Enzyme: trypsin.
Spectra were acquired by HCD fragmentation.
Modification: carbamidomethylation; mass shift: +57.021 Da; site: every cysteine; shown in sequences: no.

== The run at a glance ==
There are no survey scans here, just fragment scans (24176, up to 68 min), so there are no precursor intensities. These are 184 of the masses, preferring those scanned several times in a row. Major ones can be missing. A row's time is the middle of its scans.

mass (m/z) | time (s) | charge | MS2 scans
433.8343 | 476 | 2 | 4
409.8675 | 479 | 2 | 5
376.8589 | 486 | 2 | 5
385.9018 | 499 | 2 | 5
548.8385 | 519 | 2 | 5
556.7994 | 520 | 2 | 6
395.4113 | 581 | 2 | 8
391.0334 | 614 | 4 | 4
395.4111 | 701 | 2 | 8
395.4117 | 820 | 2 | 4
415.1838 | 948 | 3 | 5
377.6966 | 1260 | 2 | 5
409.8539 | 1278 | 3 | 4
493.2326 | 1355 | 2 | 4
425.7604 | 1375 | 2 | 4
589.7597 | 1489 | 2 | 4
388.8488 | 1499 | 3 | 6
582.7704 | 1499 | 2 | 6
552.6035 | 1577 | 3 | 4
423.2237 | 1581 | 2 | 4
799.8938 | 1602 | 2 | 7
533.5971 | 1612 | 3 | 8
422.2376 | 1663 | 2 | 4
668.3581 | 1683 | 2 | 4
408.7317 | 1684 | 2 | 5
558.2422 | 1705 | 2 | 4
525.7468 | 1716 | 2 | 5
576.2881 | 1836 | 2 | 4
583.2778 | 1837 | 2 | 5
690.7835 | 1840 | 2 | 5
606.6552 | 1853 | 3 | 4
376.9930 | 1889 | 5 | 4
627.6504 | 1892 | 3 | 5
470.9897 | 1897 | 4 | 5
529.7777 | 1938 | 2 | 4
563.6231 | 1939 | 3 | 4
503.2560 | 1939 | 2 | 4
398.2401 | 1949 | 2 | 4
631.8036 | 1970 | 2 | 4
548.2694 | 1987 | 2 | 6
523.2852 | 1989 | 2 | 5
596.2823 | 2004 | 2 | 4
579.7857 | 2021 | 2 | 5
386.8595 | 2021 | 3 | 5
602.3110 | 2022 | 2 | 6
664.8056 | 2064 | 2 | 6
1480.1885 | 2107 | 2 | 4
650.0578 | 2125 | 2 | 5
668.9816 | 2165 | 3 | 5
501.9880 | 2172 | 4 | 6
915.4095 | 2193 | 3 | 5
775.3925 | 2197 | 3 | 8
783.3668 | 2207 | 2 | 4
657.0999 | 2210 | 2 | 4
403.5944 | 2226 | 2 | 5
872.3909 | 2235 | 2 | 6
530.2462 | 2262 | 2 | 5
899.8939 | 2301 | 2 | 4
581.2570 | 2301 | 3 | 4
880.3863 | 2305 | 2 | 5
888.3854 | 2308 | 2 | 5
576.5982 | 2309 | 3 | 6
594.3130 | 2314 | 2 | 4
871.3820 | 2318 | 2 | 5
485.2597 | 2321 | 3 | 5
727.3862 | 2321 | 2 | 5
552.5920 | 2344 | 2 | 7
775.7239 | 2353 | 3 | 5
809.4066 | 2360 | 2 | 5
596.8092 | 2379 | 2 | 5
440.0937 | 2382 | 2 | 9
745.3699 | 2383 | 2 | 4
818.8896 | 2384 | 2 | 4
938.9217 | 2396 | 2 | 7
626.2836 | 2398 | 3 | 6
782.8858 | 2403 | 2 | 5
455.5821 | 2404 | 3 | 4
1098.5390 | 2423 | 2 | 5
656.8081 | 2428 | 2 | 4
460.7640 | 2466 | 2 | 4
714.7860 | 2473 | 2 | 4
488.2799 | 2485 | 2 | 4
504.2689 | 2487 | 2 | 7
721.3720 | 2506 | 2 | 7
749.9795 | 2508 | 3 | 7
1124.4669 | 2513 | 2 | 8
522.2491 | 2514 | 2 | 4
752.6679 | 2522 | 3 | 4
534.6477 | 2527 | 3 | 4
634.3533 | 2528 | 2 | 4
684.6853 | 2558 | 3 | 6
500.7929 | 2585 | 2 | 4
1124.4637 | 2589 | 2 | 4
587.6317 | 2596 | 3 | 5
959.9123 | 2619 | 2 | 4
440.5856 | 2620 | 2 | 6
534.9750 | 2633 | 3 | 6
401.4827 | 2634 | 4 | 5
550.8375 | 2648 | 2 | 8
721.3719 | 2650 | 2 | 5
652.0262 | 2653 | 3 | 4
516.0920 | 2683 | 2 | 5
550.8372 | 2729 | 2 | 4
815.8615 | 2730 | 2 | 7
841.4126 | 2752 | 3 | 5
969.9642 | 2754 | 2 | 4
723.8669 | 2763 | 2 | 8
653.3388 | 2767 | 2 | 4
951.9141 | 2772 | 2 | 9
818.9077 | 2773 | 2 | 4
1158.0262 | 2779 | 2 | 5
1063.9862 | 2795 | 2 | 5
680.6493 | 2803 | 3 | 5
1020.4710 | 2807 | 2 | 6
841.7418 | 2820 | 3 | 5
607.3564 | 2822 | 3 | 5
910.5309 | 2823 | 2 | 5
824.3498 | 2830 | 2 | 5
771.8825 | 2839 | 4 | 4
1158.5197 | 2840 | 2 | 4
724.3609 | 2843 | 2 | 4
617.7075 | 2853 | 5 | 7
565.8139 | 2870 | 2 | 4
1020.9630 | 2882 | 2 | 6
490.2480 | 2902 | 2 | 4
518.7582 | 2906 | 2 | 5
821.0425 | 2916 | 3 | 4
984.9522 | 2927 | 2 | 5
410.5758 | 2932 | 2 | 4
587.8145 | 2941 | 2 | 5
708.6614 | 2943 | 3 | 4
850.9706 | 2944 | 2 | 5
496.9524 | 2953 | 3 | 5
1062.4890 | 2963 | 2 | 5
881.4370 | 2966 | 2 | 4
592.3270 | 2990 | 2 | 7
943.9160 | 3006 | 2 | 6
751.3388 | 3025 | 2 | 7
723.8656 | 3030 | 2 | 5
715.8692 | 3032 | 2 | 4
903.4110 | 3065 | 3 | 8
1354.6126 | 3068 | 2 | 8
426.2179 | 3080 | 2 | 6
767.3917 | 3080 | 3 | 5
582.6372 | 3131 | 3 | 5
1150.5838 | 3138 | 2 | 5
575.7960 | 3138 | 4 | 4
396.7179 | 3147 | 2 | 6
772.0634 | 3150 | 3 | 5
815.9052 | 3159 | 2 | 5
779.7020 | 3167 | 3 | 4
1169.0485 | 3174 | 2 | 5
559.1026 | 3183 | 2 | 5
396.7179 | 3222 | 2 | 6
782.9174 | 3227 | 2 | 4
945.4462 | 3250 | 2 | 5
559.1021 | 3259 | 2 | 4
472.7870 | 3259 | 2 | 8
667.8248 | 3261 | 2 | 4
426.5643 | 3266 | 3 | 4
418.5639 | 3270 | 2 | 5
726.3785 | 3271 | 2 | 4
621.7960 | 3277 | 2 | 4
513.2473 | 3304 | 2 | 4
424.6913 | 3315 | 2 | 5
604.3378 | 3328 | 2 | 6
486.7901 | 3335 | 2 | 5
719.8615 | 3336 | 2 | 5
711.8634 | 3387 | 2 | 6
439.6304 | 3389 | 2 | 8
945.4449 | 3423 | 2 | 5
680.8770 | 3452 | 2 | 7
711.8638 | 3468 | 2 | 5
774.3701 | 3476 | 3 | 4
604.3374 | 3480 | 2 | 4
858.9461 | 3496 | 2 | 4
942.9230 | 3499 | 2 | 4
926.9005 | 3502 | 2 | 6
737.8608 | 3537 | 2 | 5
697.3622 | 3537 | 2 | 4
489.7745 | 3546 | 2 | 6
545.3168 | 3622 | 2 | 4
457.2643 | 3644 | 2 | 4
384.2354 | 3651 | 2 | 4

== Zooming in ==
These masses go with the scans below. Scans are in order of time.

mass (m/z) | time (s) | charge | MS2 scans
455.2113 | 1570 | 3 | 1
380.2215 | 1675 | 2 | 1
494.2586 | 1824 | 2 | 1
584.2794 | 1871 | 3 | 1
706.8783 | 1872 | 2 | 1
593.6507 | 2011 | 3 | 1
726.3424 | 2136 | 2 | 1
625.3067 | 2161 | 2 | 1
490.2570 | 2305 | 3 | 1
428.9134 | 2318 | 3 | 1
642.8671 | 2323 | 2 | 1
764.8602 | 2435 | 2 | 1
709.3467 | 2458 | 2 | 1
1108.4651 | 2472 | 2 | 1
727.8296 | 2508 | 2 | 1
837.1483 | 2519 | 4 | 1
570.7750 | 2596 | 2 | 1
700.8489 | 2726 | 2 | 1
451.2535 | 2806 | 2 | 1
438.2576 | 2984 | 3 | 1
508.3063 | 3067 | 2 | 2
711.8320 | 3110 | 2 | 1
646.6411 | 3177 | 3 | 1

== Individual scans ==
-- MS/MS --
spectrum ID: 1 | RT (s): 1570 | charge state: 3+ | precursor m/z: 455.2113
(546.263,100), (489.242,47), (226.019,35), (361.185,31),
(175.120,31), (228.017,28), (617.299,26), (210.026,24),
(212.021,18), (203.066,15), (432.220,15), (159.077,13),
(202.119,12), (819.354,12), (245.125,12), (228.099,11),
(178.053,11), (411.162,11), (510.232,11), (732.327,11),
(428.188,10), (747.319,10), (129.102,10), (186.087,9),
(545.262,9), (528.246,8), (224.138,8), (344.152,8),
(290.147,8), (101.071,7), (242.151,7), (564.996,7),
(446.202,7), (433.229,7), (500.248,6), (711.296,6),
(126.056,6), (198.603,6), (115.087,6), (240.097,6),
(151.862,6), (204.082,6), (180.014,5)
Candidate peptides:
1. SR(cit)GGSVSDAGGAADR | 0.90
What each peak is: 546.26 = y6, 489.24 = y5, 361.19 = y3, 175.12 = y1, 617.30 = y7, 203.07 = int. SD, 432.22 = y4, 819.35 = y9, 245.13 = b2, 228.10 = b2-NH3, 732.33 = y8, 428.19 = b5-H2O, 747.32 = b8, 186.09 = int. AGG, 545.26 = b6, 528.25 = b6-NH3, 344.15 = y3-NH3, 290.15 = y2, 446.20 = b5

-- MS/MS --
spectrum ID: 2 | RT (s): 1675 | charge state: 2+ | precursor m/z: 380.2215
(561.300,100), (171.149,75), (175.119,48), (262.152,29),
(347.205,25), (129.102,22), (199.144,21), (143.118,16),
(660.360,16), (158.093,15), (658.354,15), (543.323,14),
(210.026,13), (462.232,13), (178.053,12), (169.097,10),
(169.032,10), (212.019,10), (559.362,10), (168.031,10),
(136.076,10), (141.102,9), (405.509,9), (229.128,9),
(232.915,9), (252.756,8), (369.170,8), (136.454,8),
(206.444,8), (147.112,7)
Candidate peptides: unassigned

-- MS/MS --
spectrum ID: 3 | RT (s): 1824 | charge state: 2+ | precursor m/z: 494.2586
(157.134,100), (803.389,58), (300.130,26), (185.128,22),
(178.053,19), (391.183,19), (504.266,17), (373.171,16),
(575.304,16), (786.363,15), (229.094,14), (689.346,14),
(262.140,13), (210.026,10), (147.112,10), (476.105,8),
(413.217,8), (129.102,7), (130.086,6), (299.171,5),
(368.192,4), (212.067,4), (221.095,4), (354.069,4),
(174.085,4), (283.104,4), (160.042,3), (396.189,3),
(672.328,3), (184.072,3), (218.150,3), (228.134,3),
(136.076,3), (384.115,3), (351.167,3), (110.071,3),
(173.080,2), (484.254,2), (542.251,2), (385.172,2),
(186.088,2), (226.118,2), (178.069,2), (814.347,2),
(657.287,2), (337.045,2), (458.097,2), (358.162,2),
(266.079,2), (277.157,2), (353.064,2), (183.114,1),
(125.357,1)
Candidate peptides:
1. AINNAIEDK | 0.99
What each peak is: 157.13 = a2, 803.39 = y7, 300.13 = int. NNA, 185.13 = b2, 391.18 = y3, 504.27 = y4, 373.17 = y3-H2O, 575.30 = y5, 786.36 = y7-NH3, 229.09 = int. NN, 689.35 = y6, 262.14 = y2, 147.11 = y1, 413.22 = b4, 129.10 = y1-H2O, 130.09 = y1-NH3, 299.17 = b3, 396.19 = b4-NH3, 228.13 = int. IN, 484.25 = b5, 186.09 = int. NA, 358.16 = int. IED

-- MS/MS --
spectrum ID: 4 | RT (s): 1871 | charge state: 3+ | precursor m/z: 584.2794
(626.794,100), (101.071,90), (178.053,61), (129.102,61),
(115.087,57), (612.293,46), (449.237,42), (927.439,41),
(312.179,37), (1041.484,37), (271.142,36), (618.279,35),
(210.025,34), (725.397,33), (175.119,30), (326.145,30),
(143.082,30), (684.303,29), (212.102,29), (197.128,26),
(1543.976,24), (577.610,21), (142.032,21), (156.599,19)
Candidate peptides:
1. AAQLDPNNSDIYHHR | 0.99
What each peak is: 626.79 = y10++, 101.07 = immonium Q, 115.09 = a2, 612.29 = y4, 449.24 = y3, 927.44 = y7, 312.18 = y2, 1041.48 = y8, 271.14 = b3, 618.28 = y10-NH3++, 175.12 = y1, 326.15 = int. PNN, 143.08 = b2, 684.30 = y11++, 212.10 = int. PN

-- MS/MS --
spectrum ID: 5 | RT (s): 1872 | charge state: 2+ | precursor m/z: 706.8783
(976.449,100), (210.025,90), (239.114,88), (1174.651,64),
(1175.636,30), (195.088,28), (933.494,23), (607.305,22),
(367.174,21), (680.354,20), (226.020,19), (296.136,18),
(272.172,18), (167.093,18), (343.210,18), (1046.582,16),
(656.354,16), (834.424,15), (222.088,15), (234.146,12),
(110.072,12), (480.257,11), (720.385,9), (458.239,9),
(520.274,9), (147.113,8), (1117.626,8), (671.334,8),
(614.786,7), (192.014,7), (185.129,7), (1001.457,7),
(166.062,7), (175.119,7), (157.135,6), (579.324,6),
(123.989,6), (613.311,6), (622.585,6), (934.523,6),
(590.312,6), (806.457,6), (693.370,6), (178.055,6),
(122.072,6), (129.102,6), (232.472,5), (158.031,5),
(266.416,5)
Candidate peptides:
1. THGAIVNISSQASK | 0.99
What each peak is: 239.11 = b2, 1174.65 = y12, 195.09 = int. HG, 933.49 = y9, 607.31 = y6, 367.17 = b4, 296.14 = b3, 167.09 = int. HG-CO, 1046.58 = y10, 656.35 = y13++, 834.42 = y8, 234.15 = y2, 110.07 = immonium H, 480.26 = b5, 720.39 = y7, 520.27 = y5, 147.11 = y1, 1117.63 = y11, 185.13 = int. AI, 157.14 = int. AI-CO, 579.32 = b6, 590.31 = b12++, 806.46 = b8, 693.37 = b7, 129.10 = y1-H2O

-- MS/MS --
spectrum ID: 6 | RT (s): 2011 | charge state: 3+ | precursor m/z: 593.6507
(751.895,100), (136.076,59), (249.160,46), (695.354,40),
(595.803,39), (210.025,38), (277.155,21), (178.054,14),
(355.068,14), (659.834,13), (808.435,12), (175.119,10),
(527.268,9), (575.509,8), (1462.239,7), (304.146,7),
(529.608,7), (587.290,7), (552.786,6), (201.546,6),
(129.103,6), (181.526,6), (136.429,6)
Candidate peptides:
1. YLLAQPPRPTDSQHR | 0.99
What each peak is: 751.90 = y13++, 136.08 = immonium Y, 249.16 = a2, 695.35 = y12++, 595.80 = y10++, 277.16 = b2, 659.83 = y11++, 808.44 = y14++, 175.12 = y1, 527.27 = y4, 587.29 = y10-NH3++

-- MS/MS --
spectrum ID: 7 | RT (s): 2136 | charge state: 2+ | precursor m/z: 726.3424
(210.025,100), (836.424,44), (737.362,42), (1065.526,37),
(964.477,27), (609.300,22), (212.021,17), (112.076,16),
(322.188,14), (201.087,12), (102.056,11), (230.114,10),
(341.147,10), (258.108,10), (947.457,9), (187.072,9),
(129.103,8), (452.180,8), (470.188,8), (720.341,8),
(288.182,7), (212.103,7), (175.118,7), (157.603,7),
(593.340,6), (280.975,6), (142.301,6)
Candidate peptides:
1. EGAETQVQSAEFR | 0.99
What each peak is: 836.42 = y7, 737.36 = y6, 1065.53 = y9, 964.48 = y8, 609.30 = y5, 322.19 = y2, 201.09 = int. AE, 102.06 = a1, 230.11 = a3, 258.11 = b3, 947.46 = y8-NH3, 187.07 = b2, 470.19 = b5-H2O, 720.34 = y6-NH3, 175.12 = y1

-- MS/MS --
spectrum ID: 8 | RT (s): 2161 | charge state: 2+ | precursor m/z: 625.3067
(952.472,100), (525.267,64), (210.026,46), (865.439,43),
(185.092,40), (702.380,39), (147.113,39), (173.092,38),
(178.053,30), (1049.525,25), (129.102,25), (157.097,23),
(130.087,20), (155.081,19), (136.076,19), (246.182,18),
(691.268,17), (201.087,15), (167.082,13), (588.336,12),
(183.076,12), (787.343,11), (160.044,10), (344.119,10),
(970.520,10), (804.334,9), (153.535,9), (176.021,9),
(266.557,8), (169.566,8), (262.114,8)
Candidate peptides:
1. EAPSYNNDLVK | 0.99
What each peak is: 952.47 = y8, 525.27 = y9++, 865.44 = y7, 185.09 = int. PS, 702.38 = y6, 147.11 = y1, 173.09 = a2, 1049.53 = y9, 129.10 = y1-H2O, 157.10 = int. PS-CO, 130.09 = y1-NH3, 136.08 = immonium Y, 246.18 = y2, 691.27 = int. PSYNND, 201.09 = b2, 167.08 = int. PS-H2O, 588.34 = y5, 183.08 = b2-H2O, 344.12 = int. NND

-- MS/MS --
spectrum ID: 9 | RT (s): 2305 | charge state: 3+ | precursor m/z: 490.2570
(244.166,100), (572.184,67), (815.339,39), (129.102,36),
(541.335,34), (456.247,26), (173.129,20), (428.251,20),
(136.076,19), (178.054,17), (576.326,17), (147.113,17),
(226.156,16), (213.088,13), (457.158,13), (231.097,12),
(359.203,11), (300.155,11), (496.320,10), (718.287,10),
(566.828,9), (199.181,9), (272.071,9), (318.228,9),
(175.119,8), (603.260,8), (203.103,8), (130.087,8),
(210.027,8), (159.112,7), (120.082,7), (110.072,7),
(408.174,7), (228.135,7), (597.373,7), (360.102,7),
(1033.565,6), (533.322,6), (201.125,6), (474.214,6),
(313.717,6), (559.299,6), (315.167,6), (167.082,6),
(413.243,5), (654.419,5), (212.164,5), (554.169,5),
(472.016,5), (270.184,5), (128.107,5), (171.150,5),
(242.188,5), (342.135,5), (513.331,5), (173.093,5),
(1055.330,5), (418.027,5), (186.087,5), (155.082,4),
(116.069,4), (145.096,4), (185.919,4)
Candidate peptides:
1. IKADLIPDEDDPK | 0.99
What each peak is: 244.17 = y2, 572.18 = int. PDEDD, 815.34 = y7, 129.10 = y1-H2O, 541.34 = b5, 428.25 = b4, 147.11 = y1, 226.16 = y2-H2O, 457.16 = int. PDED, 300.16 = int. ADL, 718.29 = y6, 603.26 = y5, 130.09 = y1-NH3, 408.17 = y7++, 360.10 = int. DED, 474.21 = y4, 315.17 = int. KAD, 413.24 = int. ADLI, 654.42 = b6, 242.19 = b2

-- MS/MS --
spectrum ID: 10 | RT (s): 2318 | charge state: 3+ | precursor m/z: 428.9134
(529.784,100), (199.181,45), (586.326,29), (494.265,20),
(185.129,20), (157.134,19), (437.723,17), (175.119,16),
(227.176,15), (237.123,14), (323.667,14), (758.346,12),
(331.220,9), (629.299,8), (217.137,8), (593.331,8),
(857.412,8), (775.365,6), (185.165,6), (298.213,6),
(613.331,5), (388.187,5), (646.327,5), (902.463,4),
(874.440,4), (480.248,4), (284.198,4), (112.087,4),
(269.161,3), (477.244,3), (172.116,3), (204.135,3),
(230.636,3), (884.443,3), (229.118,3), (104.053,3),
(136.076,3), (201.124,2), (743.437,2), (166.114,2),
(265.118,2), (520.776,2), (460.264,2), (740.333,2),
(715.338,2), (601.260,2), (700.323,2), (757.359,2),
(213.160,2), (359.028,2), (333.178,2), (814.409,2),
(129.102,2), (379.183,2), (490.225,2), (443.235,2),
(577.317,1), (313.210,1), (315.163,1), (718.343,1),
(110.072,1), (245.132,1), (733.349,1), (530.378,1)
Candidate peptides:
1. LLALVEGEERR | 0.99
What each peak is: 529.78 = y9++, 199.18 = a2, 586.33 = y10++, 494.27 = y8++, 185.13 = int. LA, 157.13 = int. LA-CO, 437.72 = y7++, 175.12 = y1, 227.18 = b2, 323.67 = y5++, 758.35 = y6-NH3, 331.22 = y2, 629.30 = y5-NH3, 857.41 = y7-NH3, 775.37 = y6, 185.17 = int. LV-CO, 298.21 = b3, 388.19 = y6++, 646.33 = y5, 874.44 = y7, 284.20 = int. ALV, 112.09 = immonium R-NH3, 230.64 = y3++, 229.12 = int. VE, 201.12 = int. VE-CO, 166.11 = y2++, 520.78 = y9-H2O++, 460.26 = y3, 757.36 = y6-H2O, 213.16 = int. LV, 379.18 = y6-H2O++, 443.24 = y3-NH3, 577.32 = y10-H2O++, 313.21 = y2-H2O

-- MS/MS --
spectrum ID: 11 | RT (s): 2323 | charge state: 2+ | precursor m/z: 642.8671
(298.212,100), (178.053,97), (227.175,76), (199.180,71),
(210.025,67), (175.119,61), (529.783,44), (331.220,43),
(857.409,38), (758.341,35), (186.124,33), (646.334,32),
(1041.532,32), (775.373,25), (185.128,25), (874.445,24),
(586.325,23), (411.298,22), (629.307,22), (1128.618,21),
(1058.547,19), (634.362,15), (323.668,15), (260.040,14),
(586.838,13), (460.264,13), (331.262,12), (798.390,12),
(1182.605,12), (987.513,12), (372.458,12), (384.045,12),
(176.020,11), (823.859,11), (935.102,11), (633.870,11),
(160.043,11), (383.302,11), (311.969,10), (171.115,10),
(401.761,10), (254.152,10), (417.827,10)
The same neutral mass as scan 10, at another charge and at about the same time. Shared peaks include that scan's y2, y3, y5, y5++, y6, y7, y9++ and y10++.
Candidate peptides:
1. LLALVEGEERR | 0.99
What each peak is: 298.21 = b3, 227.18 = b2, 199.18 = a2, 175.12 = y1, 529.78 = y9++, 331.22 = y2, 857.41 = y7-NH3, 758.34 = y6-NH3, 646.33 = y5, 1041.53 = y9-NH3, 775.37 = y6, 185.13 = int. LA, 874.45 = y7, 586.33 = y10++, 411.30 = b4, 629.31 = y5-NH3, 1058.55 = y9, 634.36 = prec-NH3++, 323.67 = y5++, 460.26 = y3, 987.51 = y8, 633.87 = prec-H2O++, 383.30 = a4

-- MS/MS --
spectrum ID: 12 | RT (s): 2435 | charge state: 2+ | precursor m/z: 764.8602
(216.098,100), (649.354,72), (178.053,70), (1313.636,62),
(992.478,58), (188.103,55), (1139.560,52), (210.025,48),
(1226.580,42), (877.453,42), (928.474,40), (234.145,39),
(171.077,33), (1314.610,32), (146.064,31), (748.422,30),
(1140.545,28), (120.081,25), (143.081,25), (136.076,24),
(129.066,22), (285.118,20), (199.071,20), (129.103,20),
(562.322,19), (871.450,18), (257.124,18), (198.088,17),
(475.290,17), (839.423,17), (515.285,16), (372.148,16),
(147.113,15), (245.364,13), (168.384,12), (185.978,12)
Candidate peptides:
1. NTSSFDEVSSQISK | 0.99
What each peak is: 216.10 = b2, 649.35 = y6, 1313.64 = y12, 992.48 = y9, 188.10 = a2, 1139.56 = y10, 1226.58 = y11, 877.45 = y8, 234.15 = y2, 748.42 = y7, 120.08 = immonium F, 285.12 = b3-H2O, 199.07 = b2-NH3, 129.10 = y1-H2O, 562.32 = y5, 198.09 = b2-H2O, 475.29 = y4, 372.15 = b4-H2O, 147.11 = y1

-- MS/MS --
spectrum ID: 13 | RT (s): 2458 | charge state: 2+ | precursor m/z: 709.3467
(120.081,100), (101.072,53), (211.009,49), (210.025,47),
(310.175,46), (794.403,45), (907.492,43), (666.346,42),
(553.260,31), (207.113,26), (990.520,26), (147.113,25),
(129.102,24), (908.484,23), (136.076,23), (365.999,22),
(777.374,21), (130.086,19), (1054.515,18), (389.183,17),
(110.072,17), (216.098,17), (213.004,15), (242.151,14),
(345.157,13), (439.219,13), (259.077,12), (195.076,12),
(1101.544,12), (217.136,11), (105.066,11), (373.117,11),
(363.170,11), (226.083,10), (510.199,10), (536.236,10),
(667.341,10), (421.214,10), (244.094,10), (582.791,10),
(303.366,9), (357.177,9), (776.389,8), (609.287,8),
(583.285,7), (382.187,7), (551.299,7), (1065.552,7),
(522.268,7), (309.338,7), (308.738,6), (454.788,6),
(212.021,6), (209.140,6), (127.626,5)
Candidate peptides:
1. FSQM(ox)IQINEYK picked at isotope +1 | 0.99
What each peak is: 120.08 = immonium F, 101.07 = immonium Q, 310.18 = y2, 794.40 = y6, 907.49 = y7, 666.35 = y5, 553.26 = y4, 207.11 = a2, 990.52 = y8-CH4SO, 147.11 = y1, 129.10 = y1-H2O, 136.08 = immonium Y, 777.37 = y6-NH3, 130.09 = y1-NH3, 1054.52 = y8, 389.18 = int. QM(ox)I, 216.10 = int. SQ, 242.15 = int. IQ, 345.16 = b3-H2O, 439.22 = y3, 363.17 = b3, 226.08 = int. NE-H2O, 510.20 = b4, 536.24 = y4-NH3, 421.21 = y3-H2O, 244.09 = int. NE, 582.79 = y9-H2O++, 357.18 = int. INE, 776.39 = y6-H2O, 583.29 = y9-NH3++

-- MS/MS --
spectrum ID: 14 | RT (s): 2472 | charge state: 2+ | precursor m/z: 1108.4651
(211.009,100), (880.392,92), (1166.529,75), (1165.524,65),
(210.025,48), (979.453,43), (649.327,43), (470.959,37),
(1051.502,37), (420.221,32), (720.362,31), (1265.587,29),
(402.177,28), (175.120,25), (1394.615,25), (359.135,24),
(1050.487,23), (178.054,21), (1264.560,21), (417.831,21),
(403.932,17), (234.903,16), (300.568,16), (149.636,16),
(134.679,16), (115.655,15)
Candidate peptides: not identified

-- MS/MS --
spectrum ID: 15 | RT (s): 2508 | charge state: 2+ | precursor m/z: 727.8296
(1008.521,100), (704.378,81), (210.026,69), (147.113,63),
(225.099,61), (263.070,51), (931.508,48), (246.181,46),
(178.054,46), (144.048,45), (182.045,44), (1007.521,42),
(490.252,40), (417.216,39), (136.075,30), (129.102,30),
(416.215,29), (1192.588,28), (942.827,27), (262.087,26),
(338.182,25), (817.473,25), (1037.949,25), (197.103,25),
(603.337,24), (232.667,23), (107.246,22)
Candidate peptides:
1. DM(ox)NM(ox)NITLEDVK | 0.99
What each peak is: 704.38 = y6, 147.11 = y1, 263.07 = b2, 931.51 = y8, 246.18 = y2, 490.25 = y4, 129.10 = y1-H2O, 1192.59 = y10, 817.47 = y7, 603.34 = y5

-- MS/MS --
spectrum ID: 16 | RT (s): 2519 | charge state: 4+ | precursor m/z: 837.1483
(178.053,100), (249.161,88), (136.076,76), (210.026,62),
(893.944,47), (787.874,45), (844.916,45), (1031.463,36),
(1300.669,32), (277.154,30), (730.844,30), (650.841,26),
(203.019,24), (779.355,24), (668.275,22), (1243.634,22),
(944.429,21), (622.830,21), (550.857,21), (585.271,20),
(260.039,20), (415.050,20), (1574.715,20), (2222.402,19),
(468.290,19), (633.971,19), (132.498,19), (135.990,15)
Candidate peptides:
1. YISPSHCVSPCDGVVLNCGPADTDKIEQVK | 0.90
What each peak is: 249.16 = a2, 136.08 = immonium Y, 893.94 = y16++, 787.87 = y14++, 1031.46 = b9, 1300.67 = y12, 277.15 = b2, 730.84 = y13++, 650.84 = y12++, 779.36 = y14-NH3++, 668.28 = int. PSHCVS, 1243.63 = y11, 944.43 = b8

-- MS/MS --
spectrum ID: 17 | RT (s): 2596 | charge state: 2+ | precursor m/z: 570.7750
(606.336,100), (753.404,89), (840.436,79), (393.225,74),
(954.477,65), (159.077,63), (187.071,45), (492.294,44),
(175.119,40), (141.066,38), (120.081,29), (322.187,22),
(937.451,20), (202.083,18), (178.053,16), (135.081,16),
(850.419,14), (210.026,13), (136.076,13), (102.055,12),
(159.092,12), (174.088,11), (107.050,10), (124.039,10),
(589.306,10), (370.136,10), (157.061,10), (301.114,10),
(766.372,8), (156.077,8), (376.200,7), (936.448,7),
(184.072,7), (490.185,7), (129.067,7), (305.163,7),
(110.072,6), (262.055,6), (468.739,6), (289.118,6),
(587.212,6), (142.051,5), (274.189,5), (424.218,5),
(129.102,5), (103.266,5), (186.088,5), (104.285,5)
Candidate peptides:
1. GENSFNVAFR | 0.99
What each peak is: 606.34 = y5, 753.40 = y6, 840.44 = y7, 393.23 = y3, 954.48 = y8, 159.08 = a2, 187.07 = b2, 492.29 = y4, 175.12 = y1, 120.08 = immonium F, 322.19 = y2, 937.45 = y8-NH3, 202.08 = int. NS, 102.06 = immonium E, 174.09 = int. NS-CO, 589.31 = y5-NH3, 370.14 = b4-H2O, 301.11 = b3, 376.20 = y3-NH3, 184.07 = int. NS-H2O, 305.16 = y2-NH3, 468.74 = y8-H2O++

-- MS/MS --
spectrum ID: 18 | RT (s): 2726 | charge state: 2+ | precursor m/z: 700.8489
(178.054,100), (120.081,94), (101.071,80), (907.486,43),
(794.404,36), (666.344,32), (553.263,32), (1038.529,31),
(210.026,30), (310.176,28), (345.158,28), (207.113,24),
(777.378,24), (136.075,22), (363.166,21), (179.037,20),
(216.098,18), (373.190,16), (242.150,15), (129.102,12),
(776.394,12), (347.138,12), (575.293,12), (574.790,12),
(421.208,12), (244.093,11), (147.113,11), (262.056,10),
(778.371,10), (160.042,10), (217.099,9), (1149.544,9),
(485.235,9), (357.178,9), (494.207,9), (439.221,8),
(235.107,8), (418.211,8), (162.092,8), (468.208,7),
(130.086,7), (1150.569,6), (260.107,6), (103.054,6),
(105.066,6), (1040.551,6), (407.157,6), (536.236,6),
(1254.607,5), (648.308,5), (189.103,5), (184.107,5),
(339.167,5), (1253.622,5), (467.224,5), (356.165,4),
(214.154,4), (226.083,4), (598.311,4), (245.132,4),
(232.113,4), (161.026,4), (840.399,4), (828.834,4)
Candidate peptides:
1. FSQMIQINEYK | 0.99
What each peak is: 120.08 = immonium F, 101.07 = immonium Q, 907.49 = y7, 794.40 = y6, 666.34 = y5, 553.26 = y4, 1038.53 = y8, 310.18 = y2, 345.16 = b3-H2O, 207.11 = a2, 777.38 = y6-NH3, 136.08 = immonium Y, 363.17 = b3, 216.10 = int. SQ, 373.19 = int. QMI, 242.15 = int. IQ, 129.10 = y1-H2O, 776.39 = y6-H2O, 347.14 = int. SQM, 575.29 = y9-H2O++ M+1, 574.79 = y9-H2O++, 421.21 = y3-H2O, 244.09 = int. NE, 147.11 = y1, 217.10 = b2-H2O, 485.24 = int. QINE, 357.18 = int. INE, 494.21 = b4, 439.22 = y3, 235.11 = b2, 130.09 = y1-NH3, 260.11 = int. QM, 407.16 = int. NEY, 536.24 = y4-NH3, 339.17 = int. INE-H2O, 1253.62 = y10, 214.15 = int. IQ-CO, 226.08 = int. NE-H2O, 245.13 = int. MI, 232.11 = int. QM-CO

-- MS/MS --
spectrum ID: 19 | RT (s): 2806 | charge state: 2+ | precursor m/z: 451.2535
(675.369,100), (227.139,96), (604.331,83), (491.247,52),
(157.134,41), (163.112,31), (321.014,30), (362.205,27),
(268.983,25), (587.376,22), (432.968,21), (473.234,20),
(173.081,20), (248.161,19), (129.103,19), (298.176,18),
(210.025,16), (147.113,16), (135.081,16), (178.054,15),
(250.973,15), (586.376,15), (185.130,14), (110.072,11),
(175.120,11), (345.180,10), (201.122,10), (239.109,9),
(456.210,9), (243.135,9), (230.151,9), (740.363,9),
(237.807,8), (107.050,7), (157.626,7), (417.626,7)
Candidate peptides:
1. (ac)-ALAIENTK | 0.99
What each peak is: 675.37 = y6, 227.14 = b2, 604.33 = y5, 491.25 = y4, 157.13 = int. LA-CO, 362.21 = y3, 473.23 = y4-H2O, 248.16 = y2, 129.10 = y1-H2O, 298.18 = b3, 147.11 = y1, 185.13 = int. LA, 345.18 = y3-NH3, 243.14 = int. IE, 230.15 = y2-H2O

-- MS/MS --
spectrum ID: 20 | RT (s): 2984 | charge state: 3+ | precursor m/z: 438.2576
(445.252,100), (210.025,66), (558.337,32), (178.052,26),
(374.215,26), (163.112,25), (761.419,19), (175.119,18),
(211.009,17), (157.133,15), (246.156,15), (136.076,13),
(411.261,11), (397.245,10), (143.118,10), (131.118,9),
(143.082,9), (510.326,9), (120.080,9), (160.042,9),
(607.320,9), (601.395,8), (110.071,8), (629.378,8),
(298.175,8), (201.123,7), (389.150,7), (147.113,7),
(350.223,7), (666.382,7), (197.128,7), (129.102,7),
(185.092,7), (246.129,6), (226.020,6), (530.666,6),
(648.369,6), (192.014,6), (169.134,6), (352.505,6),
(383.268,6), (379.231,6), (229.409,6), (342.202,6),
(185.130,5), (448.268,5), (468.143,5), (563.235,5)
Candidate peptides:
1. VPSLISSAIAQAR | 0.99
What each peak is: 445.25 = y4, 558.34 = y5, 374.22 = y3, 175.12 = y1, 246.16 = y2, 411.26 = int. PSLI, 397.25 = b4, 510.33 = b5, 629.38 = y6, 298.18 = int. PSL, 666.38 = b7-H2O, 197.13 = b2, 169.13 = a2, 379.23 = b4-H2O

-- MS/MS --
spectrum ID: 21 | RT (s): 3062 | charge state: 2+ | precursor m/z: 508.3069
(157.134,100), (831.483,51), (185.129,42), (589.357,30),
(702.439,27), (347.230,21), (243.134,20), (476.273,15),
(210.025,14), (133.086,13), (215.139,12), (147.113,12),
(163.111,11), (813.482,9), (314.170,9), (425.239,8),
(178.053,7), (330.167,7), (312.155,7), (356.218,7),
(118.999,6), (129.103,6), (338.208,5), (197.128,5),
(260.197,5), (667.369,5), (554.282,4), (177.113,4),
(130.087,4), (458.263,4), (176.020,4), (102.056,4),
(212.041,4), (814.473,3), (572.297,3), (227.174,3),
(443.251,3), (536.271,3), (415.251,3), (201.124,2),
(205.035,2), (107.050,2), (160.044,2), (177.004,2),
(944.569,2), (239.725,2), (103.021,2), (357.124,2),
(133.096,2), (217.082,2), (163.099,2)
Candidate peptides:
1. ALEILESIK | 0.99
What each peak is: 157.13 = a2, 831.48 = y7, 185.13 = b2, 589.36 = y5, 702.44 = y6, 347.23 = y3, 243.13 = int. LE, 476.27 = y4, 215.14 = int. LE-CO, 147.11 = y1, 314.17 = b3, 330.17 = int. LES, 312.16 = int. LES-H2O, 356.22 = int. LEI, 129.10 = y1-H2O, 338.21 = int. LEI-H2O, 260.20 = y2, 130.09 = y1-NH3, 458.26 = y4-H2O, 102.06 = immonium E, 227.17 = int. IL, 443.25 = int. ILES, 201.12 = int. SI, 944.57 = y8, 217.08 = int. ES

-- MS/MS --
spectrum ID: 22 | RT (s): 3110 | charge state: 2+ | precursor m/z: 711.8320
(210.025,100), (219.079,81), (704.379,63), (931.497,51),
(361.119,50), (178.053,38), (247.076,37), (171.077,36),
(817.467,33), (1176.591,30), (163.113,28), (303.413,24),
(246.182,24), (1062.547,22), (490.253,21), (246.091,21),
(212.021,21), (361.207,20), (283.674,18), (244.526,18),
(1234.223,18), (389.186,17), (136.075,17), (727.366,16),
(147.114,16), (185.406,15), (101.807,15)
Against scan 15, this peptide measures about 32.00 Da lighter. Recurring here: that scan's y1, y2, y4, y6, y7 and y8.
Candidate peptides:
1. DMNMNITLEDVK | 0.99
What each peak is: 219.08 = a2, 704.38 = y6, 931.50 = y8, 361.12 = b3, 247.08 = b2, 817.47 = y7, 1176.59 = y10, 246.18 = y2, 1062.55 = y9, 490.25 = y4, 246.09 = int. MN, 361.21 = y3, 147.11 = y1

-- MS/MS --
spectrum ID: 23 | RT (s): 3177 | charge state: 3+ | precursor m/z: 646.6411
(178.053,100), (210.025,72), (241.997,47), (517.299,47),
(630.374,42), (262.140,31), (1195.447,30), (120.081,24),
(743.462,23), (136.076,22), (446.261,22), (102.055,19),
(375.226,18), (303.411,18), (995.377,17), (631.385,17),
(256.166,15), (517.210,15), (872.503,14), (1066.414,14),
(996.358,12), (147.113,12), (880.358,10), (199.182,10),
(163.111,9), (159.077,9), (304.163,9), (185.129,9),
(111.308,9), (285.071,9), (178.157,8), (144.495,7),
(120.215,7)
Candidate peptides:
1. YSHETFDDAEILAALDK | 0.99
What each peak is: 517.30 = y5, 630.37 = y6, 262.14 = y2, 1195.45 = b10, 120.08 = immonium F, 743.46 = y7, 136.08 = immonium Y, 446.26 = y4, 102.06 = immonium E, 375.23 = y3, 995.38 = b8, 256.17 = int. LAA, 517.21 = b4, 872.50 = y8, 1066.41 = b9, 147.11 = y1, 880.36 = b7, 185.13 = int. LA

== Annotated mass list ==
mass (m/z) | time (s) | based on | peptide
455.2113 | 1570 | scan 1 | SR(cit)GGSVSDAGGAADR
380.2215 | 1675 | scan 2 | unlabelled
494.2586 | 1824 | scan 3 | AINNAIEDK
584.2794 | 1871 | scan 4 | AAQLDPNNSDIYHHR
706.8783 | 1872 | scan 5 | THGAIVNISSQASK
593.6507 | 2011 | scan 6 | YLLAQPPRPTDSQHR
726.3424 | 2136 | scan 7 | EGAETQVQSAEFR
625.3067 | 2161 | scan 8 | EAPSYNNDLVK
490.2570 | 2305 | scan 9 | IKADLIPDEDDPK
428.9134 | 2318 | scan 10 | LLALVEGEERR
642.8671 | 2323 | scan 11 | LLALVEGEERR
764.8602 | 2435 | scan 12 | NTSSFDEVSSQISK
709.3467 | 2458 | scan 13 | FSQM(ox)IQINEYK picked at isotope +1
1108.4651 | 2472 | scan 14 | unlabelled
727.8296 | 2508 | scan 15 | DM(ox)NM(ox)NITLEDVK
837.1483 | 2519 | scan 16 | YISPSHCVSPCDGVVLNCGPADTDKIEQVK
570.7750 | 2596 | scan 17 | GENSFNVAFR
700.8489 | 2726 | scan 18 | FSQMIQINEYK
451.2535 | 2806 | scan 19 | (ac)-ALAIENTK
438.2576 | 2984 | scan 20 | VPSLISSAIAQAR
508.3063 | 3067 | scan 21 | ALEILESIK
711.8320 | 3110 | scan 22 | DMNMNITLEDVK
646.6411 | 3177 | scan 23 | YSHETFDDAEILAALDK